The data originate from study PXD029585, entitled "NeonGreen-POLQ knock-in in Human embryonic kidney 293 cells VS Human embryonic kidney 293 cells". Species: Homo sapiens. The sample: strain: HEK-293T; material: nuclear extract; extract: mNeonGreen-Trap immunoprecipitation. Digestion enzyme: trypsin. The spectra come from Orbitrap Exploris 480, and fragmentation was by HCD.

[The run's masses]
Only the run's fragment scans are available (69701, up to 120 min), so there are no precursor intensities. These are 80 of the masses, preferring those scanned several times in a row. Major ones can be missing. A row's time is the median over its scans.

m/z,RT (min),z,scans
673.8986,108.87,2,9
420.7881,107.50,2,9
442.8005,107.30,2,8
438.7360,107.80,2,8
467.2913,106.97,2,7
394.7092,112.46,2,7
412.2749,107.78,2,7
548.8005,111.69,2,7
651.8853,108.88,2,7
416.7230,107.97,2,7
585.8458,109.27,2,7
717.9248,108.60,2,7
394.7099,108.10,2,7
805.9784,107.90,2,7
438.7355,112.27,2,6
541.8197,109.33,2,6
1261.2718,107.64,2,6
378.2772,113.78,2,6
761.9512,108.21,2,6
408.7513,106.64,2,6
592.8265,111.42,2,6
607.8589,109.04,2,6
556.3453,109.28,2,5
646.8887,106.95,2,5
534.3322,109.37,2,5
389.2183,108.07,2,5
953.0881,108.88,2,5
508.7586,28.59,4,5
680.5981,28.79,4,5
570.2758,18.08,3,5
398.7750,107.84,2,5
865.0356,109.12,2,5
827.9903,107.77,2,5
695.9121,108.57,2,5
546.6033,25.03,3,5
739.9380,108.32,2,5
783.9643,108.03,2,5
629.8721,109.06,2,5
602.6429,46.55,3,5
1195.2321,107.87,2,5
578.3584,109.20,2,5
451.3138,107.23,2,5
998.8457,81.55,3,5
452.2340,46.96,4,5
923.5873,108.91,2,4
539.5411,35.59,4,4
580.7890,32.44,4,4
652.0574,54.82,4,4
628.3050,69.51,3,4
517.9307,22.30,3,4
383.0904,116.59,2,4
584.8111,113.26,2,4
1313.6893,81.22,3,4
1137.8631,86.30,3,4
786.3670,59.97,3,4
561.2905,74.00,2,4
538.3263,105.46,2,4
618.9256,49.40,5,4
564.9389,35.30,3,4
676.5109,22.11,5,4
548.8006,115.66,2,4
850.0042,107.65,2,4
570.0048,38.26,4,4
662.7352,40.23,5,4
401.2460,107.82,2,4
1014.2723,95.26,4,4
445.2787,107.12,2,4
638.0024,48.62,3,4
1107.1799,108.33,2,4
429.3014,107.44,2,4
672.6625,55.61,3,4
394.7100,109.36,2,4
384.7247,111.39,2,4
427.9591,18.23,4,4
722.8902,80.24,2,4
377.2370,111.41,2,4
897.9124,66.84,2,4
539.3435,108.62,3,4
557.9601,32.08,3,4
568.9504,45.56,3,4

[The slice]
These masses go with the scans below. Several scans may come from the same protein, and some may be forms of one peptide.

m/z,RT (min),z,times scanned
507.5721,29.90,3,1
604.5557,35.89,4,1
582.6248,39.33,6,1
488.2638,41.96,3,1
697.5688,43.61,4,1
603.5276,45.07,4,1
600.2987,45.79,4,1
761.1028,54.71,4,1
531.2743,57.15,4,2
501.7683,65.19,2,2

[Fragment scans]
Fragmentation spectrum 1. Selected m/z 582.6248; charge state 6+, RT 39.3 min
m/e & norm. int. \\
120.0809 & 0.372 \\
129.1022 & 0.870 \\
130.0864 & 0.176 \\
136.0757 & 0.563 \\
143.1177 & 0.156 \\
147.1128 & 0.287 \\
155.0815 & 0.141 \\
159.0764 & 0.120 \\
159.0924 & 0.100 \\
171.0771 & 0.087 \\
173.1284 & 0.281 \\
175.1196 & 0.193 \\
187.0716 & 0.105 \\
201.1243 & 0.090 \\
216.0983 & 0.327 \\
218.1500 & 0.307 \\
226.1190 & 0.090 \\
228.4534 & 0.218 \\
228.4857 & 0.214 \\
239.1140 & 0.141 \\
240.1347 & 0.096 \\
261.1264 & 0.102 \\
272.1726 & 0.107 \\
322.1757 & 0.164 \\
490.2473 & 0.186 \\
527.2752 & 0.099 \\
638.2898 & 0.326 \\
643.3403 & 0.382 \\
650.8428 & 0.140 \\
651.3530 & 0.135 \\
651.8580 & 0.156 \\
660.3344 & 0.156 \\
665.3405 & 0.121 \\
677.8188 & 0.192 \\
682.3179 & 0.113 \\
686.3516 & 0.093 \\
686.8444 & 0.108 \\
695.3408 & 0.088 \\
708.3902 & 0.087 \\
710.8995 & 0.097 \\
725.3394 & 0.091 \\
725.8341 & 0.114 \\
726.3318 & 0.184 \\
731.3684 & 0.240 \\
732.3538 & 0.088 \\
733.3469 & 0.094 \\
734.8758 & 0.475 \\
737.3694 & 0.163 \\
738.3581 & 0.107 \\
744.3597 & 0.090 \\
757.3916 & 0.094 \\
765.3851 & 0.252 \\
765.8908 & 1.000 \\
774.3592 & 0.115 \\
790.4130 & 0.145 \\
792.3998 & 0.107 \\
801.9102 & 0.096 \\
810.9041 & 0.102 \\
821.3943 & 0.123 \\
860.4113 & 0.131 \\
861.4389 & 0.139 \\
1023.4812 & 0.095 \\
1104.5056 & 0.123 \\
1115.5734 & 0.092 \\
Peptide candidates:
1. THTSGPGVQSPGLATGESTEKPPQGEVAFPHHPR	very likely
From: Zinc finger protein 446 (ZNF446, Q9NWS9)
Peak labels: 175.1196 y1; 272.1726 y2; 643.3403 y5; 322.1757 y5++; 790.4130 y6; 686.3516 y12++; 734.8758 y13++; 239.1140 b2; 638.2898 b7; 120.0809 F immonium
Looks chimeric with: AAYEAELGDAR, 2+, precursor 583.28. Ions: 660.3344 y6; 731.3684 y7; 860.4113 y8; 1023.4812 y9

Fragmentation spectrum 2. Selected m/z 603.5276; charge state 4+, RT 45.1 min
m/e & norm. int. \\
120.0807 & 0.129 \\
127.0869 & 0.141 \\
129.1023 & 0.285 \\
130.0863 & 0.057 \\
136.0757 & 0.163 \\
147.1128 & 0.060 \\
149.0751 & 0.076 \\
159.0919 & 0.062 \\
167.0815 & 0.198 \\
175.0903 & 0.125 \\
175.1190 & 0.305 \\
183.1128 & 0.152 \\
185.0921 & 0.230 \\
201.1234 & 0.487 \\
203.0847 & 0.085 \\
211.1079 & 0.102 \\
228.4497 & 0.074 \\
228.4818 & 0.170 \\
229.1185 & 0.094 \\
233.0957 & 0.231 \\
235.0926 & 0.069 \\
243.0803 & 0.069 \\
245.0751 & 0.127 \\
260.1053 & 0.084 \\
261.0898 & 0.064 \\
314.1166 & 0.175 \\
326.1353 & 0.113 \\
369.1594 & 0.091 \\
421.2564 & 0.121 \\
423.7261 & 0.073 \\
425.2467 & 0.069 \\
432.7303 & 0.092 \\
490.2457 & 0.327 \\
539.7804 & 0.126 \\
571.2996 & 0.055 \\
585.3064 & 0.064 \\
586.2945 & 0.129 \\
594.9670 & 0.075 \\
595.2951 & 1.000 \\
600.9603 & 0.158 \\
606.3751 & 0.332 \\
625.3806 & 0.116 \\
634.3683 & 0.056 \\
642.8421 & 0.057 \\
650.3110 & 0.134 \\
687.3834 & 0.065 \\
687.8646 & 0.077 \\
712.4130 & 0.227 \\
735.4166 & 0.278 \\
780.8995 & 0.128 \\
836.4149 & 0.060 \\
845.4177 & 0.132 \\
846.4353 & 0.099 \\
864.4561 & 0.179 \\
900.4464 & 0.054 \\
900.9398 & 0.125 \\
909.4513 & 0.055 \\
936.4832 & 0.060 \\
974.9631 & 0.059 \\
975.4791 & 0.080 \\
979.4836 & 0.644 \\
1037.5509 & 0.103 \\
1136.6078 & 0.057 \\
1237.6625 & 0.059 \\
Peptide candidates:
1. EMAMMQEGEHTVTSHSSIIHR	near certain
From: Serine/threonine-protein kinase TAO2 (TAOK2, Q9UL54)
Peak labels: 175.1190 y1; 625.3806 y5; 712.4130 y6; 936.4832 y8; 1037.5509 y9; 1136.6078 y10; 1237.6625 y11; 687.8646 y12++; 780.8995 y14++; 845.4177 y15++; 909.4513 y16++; 974.9631 y17++; 650.3110 y17+++; 261.0898 b2; 836.4149 y15-H2O++; 900.4464 y16-H2O++; 900.9398 y16-NH3++; 243.0803 b2-H2O; 314.1166 b3-H2O; 233.0957 a2

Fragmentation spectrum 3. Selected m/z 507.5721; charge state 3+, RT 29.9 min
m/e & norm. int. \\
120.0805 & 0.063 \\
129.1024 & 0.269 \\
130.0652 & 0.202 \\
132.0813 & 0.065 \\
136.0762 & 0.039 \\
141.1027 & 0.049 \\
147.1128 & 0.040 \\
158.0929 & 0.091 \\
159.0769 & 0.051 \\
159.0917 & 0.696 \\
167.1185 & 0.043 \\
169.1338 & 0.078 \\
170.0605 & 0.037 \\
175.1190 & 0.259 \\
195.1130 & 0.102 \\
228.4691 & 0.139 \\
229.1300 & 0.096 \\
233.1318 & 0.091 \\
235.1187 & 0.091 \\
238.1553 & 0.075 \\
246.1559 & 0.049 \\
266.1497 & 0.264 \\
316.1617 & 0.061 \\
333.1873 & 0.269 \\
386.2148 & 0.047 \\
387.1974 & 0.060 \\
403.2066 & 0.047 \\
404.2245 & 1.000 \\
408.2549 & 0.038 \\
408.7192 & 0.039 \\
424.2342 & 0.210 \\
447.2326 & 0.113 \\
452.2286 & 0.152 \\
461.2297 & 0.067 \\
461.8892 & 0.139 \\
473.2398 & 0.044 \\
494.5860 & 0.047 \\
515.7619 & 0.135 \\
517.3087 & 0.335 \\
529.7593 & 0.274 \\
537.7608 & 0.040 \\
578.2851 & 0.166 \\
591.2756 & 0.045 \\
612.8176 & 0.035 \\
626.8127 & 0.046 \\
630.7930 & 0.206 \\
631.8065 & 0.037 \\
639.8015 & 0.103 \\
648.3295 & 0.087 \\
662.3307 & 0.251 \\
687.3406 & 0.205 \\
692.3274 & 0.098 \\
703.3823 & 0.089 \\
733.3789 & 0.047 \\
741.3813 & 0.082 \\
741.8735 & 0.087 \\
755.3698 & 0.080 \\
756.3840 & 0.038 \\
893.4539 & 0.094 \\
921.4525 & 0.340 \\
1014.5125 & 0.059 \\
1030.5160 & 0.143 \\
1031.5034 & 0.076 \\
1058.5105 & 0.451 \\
Peptide candidates:
1. M(+15.99)LGEEEEAVGERR	very likely
From: Serine/threonine-protein kinase TAO2 (TAOK2, Q9UL54)
Peak labels: 175.1190 y1; 408.7192 y7++; 473.2398 y8++; 537.7608 y9++; 630.7930 y11++; 687.3406 y12++; 158.0929 y1-NH3; 233.1318 a2

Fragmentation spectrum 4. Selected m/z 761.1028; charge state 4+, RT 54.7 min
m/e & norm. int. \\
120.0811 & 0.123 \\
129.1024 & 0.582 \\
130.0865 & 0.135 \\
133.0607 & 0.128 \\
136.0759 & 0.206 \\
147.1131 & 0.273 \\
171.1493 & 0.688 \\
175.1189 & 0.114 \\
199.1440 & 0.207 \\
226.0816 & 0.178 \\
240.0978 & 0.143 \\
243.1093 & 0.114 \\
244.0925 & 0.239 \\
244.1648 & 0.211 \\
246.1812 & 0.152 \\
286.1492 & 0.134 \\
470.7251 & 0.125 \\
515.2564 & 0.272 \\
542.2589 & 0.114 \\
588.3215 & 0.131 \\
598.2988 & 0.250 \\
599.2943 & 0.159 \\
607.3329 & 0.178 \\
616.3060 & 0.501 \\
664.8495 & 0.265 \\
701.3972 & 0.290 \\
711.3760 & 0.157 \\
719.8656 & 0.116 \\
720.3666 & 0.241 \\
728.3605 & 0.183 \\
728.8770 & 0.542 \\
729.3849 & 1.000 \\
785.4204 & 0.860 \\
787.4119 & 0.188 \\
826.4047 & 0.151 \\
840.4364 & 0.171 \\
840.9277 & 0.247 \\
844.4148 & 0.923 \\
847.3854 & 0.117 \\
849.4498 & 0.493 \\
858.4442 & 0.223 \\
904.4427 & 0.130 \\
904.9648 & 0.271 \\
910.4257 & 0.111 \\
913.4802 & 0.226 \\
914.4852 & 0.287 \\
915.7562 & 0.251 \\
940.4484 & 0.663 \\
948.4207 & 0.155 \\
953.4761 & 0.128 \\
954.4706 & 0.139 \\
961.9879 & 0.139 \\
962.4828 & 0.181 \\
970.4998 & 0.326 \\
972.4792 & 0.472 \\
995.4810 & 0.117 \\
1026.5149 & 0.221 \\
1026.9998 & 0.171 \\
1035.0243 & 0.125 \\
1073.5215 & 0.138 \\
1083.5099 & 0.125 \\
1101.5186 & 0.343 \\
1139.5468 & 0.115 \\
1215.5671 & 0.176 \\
Peptide candidates: no peptide assigned

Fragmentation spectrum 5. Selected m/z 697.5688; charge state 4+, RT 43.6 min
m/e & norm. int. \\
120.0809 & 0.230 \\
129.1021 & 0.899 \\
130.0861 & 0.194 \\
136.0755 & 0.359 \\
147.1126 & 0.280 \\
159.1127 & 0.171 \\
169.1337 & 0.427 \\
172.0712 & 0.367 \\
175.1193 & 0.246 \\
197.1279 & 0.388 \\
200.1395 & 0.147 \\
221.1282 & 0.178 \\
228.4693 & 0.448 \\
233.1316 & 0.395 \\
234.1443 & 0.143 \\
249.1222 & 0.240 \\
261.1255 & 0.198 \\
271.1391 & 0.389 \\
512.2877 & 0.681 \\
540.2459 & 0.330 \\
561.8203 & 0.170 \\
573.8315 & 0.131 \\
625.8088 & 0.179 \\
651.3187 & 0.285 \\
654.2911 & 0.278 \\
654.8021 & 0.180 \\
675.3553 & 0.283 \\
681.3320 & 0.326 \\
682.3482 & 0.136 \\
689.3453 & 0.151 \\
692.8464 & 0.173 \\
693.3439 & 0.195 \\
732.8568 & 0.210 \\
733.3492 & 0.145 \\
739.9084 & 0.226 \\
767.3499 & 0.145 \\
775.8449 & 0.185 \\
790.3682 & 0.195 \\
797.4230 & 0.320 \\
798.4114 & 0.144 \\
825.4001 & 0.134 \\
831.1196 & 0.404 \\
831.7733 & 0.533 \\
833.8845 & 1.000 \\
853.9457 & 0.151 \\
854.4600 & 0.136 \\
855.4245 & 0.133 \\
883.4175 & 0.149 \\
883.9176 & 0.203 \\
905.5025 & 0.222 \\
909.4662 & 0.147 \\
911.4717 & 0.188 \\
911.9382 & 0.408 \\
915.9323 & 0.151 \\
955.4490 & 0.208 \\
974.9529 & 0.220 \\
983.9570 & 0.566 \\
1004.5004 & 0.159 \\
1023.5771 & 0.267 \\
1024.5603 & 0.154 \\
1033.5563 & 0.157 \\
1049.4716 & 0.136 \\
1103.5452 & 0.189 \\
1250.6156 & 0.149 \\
Peptide candidates:
1. NGVGTSSSMGSGVSDDVFSSSRHESVSK	near certain
From: Desmoplakin (DSP, P15924)
Peak labels: 147.1126 y1; 234.1443 y2; 1103.5452 y10; 1250.6156 y11; 625.8088 y11++; 732.8568 y13++; 790.3682 y14++; 833.8845 y15++; 883.4175 y16++; 911.9382 y17++; 955.4490 y18++; 983.9570 y19++; 1049.4716 y20++; 654.8021 y26++++; 172.0712 b2; 271.1391 b3; 129.1021 y1-H2O; 130.0861 y1-NH3; 911.4717 y8-H2O; 974.9529 y19-H2O++; 120.0809 F immonium; 883.9176 y16++ isotope

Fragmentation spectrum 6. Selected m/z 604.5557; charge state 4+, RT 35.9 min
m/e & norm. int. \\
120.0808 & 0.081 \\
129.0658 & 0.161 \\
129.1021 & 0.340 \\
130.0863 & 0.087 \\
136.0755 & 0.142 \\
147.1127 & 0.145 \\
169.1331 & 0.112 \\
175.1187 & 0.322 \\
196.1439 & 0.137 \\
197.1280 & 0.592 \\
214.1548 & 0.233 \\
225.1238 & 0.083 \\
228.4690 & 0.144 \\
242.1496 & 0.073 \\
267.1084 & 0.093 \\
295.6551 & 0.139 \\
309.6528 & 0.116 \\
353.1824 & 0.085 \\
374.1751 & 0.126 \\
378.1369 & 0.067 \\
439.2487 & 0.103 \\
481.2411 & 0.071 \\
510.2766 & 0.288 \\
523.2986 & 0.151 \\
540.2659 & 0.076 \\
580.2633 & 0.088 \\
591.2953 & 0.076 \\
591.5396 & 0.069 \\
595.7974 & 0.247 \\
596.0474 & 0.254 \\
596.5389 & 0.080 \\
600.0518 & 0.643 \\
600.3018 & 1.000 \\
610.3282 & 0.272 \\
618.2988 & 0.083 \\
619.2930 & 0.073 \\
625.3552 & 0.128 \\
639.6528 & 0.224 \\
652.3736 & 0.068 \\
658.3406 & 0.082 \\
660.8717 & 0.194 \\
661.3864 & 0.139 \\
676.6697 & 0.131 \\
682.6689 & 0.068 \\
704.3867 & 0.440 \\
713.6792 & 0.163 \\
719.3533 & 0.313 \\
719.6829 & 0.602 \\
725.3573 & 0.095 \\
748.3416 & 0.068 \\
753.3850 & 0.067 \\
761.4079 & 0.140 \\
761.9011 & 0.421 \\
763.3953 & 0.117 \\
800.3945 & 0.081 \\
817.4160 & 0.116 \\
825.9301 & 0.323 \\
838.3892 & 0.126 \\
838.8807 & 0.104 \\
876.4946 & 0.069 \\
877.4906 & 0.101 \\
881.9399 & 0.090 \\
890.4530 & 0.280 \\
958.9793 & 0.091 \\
Peptide candidates:
1. QIQEHEQDSALREQLSGYKR	near certain
From: Serine/threonine-protein kinase TAO2 (TAOK2, Q9UL54)
Peak labels: 175.1187 y1; 523.2986 y4; 610.3282 y5; 625.3552 y10++; 660.8717 y11++; 704.3867 y12++; 761.9011 y13++; 825.9301 y14++; 890.4530 y15++; 958.9793 y16++; 639.6528 y16+++; 682.6689 y17+++; 725.3573 y18+++; 242.1496 b2; 753.3850 y13-NH3++; 817.4160 y14-NH3++; 881.9399 y15-NH3++; 225.1238 b2-NH3; 353.1824 b3-NH3; 481.2411 b4-H2O; 618.2988 b5-H2O; 309.6528 b5-H2O++; 374.1751 b6-H2O++; 838.3892 b14-NH3++; 214.1548 a2; 600.0518 prec-H2O++++; 600.3018 prec-NH3++++; 267.1084 int EH; 136.0755 Y immonium

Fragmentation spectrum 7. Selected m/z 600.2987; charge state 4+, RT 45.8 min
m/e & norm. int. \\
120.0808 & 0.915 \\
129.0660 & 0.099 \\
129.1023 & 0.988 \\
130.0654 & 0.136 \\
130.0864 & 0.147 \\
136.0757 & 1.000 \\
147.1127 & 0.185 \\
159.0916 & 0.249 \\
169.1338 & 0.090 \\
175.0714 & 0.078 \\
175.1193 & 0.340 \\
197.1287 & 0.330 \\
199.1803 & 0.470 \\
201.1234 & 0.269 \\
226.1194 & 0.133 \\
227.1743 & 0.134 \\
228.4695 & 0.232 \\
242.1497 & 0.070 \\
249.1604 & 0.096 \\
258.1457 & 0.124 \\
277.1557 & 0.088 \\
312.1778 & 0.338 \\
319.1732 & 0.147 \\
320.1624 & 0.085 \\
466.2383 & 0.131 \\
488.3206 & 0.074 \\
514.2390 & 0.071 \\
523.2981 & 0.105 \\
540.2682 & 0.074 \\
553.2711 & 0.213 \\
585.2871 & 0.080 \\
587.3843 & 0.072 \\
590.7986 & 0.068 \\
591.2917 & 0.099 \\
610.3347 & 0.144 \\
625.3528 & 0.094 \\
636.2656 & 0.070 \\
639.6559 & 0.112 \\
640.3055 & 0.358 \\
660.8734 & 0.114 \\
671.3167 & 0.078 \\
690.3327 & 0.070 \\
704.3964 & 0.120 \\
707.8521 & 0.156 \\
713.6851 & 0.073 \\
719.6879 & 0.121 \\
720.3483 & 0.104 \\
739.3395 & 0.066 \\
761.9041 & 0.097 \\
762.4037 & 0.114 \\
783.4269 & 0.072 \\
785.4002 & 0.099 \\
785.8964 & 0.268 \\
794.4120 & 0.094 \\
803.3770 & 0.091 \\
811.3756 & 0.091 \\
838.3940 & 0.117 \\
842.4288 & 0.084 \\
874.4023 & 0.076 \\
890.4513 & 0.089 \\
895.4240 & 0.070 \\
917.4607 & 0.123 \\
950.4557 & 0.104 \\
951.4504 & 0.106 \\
Against scan 6, the neutral mass is about 17.03 Da lighter. The peaks in common include that scan's y4, y5, y10++, y11++, y12++, y13++, y15++ and y16+++.
Peptide candidates:
1. (-17.03)-QIQEHEQDSALREQLSGYKR	near certain
From: Serine/threonine-protein kinase TAO2 (TAOK2, Q9UL54)
Peak labels: 175.1193 y1; 523.2981 y4; 610.3347 y5; 625.3528 y10++; 660.8734 y11++; 704.3964 y12++; 761.9041 y13++; 890.4513 y15++; 639.6559 y16+++; 838.3940 b14++; 950.4557 y16-NH3++; 197.1287 a2; 258.1457 int LSG; 136.0757 Y immonium; 762.4037 y13++ isotope

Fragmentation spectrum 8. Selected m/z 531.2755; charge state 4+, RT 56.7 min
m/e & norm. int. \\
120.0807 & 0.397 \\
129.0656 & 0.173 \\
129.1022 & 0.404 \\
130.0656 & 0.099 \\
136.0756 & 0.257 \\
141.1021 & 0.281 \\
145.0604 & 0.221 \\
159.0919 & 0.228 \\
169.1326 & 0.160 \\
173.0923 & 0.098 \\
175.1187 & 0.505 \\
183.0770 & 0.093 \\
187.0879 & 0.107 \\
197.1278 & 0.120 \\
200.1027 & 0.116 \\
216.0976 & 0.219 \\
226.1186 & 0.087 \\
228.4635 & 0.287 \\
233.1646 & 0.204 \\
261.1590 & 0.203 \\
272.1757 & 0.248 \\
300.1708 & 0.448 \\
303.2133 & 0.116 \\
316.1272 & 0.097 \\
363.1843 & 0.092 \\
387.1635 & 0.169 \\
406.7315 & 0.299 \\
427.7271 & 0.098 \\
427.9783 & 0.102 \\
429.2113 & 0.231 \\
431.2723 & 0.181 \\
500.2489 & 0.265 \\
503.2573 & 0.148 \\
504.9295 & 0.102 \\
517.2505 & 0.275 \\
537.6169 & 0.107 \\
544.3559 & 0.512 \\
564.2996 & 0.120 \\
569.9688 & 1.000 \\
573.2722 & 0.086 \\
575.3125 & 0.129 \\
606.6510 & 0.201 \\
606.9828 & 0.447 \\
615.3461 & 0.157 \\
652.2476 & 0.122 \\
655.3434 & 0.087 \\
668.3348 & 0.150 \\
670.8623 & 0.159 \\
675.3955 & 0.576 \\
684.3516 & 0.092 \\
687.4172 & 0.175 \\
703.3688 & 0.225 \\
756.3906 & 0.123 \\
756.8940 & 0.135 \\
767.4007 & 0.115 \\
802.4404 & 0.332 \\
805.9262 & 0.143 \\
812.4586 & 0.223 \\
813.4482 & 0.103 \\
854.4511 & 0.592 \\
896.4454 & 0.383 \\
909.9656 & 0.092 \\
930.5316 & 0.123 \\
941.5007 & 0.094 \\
Peptide candidates:
1. TGSQYDIQDAIDKGLVDRK	very likely
From: Desmoplakin (DSP, P15924)
Peak labels: 303.2133 y2; 687.4172 y6; 930.5316 y8; 615.3461 y11++; 655.3434 y17+++; 652.2476 b6; 129.1022 y1-H2O; 670.8623 y12-NH3++; 136.0756 Y immonium

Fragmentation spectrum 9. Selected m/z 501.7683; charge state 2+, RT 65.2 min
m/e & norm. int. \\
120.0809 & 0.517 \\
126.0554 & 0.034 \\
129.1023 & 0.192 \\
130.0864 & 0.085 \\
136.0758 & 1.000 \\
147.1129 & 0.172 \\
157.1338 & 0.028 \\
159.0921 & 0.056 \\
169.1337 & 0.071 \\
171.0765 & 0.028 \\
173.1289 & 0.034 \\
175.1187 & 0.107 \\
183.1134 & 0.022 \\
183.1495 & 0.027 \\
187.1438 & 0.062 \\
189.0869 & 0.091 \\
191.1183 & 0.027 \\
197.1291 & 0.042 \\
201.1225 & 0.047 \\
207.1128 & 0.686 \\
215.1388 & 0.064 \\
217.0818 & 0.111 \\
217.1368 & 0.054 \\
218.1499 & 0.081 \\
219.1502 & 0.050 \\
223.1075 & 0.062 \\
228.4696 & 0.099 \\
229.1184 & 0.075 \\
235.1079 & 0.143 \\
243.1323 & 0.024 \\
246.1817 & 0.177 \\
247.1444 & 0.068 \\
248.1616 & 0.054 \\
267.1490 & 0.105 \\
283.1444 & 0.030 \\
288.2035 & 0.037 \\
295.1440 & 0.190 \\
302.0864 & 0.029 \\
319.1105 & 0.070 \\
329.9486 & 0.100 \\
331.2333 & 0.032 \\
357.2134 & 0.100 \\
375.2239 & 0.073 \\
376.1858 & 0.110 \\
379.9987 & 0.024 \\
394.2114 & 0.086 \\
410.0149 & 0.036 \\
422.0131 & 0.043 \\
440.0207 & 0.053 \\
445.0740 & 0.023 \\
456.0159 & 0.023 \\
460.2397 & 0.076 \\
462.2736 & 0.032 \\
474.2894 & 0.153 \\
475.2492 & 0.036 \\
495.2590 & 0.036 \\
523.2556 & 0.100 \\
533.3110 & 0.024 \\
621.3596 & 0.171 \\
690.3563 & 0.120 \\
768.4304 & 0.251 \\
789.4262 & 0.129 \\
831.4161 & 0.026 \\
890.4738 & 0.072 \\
Peptide candidates:
1. AYFFVEVK	near certain
From: Isoform 4 of Mediator of RNA polymerase II transcription subunit 25 (MED25, Q71SY5-4)
Peak labels: 147.1129 y1; 246.1817 y2; 375.2239 y3; 474.2894 y4; 621.3596 y5; 768.4304 y6; 235.1079 b2; 129.1023 y1-H2O; 130.0864 y1-NH3; 357.2134 y3-H2O; 207.1128 a2; 201.1225 int VE-CO; 219.1502 int FV-CO; 229.1184 int VE; 247.1444 int FV; 267.1490 int FF-CO; 295.1440 int FF; 376.1858 int FVE; 394.2114 int FFV; 523.2556 int FFVE; 120.0809 F immonium; 136.0758 Y immonium

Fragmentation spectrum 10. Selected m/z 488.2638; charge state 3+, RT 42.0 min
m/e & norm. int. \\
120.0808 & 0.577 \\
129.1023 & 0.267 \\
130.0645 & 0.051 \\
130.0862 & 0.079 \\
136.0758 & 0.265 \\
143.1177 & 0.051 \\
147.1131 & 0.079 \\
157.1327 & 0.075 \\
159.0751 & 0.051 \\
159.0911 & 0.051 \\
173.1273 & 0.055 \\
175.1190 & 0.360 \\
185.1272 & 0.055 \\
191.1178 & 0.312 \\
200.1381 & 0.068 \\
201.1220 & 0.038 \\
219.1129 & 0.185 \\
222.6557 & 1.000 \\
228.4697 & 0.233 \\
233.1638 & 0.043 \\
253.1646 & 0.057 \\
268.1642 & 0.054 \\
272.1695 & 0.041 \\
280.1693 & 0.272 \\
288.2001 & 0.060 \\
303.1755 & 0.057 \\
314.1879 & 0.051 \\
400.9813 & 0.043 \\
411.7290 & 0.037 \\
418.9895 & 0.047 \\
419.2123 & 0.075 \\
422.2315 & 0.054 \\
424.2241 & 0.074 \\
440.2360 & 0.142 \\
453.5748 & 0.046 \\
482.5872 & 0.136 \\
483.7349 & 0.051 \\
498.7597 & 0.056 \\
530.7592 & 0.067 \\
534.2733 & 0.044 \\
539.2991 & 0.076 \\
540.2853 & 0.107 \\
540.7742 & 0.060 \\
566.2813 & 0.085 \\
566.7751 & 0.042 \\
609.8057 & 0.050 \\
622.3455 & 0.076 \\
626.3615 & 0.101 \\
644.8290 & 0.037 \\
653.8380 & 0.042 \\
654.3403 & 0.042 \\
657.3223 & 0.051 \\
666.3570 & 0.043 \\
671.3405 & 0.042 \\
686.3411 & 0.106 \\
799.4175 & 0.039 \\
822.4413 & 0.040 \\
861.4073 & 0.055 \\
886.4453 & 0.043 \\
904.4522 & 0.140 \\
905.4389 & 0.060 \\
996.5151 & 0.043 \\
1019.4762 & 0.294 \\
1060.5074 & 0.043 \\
Peptide candidates:
1. NLRLEYDDLRR	near certain
From: Desmoplakin (DSP, P15924)
Peak labels: 175.1190 y1; 222.6557 y3++; 280.1693 y4++; 419.2123 y6++; 483.7349 y7++; 626.3615 b5; 904.4522 b7; 1019.4762 b8; 644.8290 b10++; 666.3570 y10-NH3++; 886.4453 b7-H2O; 200.1381 a2; 482.5872 prec-NH3+++; 136.0758 Y immonium

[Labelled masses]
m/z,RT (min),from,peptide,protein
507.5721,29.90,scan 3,M(+15.99)LGEEEEAVGERR,TAOK2
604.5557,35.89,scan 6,QIQEHEQDSALREQLSGYKR,TAOK2
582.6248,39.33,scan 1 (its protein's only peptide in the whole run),THTSGPGVQSPGLATGESTEKPPQGEVAFPHHPR,ZNF446 (rests on one peptide)
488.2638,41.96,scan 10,NLRLEYDDLRR,DSP
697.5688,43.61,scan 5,NGVGTSSSMGSGVSDDVFSSSRHESVSK,DSP
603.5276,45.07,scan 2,EMAMMQEGEHTVTSHSSIIHR,TAOK2
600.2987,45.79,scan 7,(-17.03)-QIQEHEQDSALREQLSGYKR,TAOK2
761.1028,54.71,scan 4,not assigned,-
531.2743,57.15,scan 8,TGSQYDIQDAIDKGLVDRK,DSP
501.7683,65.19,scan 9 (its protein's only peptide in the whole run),AYFFVEVK,MED25 (rests on one peptide)

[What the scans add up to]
- Scans 2, 3, 6 and 7: 3 peptides of Serine/threonine-protein kinase TAO2 (TAOK2, Q9UL54). These scans cover residues 398-418, 478-497 and 788-800 of its 1235 residues.
- Scans 5, 8 and 10: 3 peptides of Desmoplakin (DSP, P15924). These scans cover residues 1726-1736, 2524-2542 and 2565-2592 of its 2871 residues.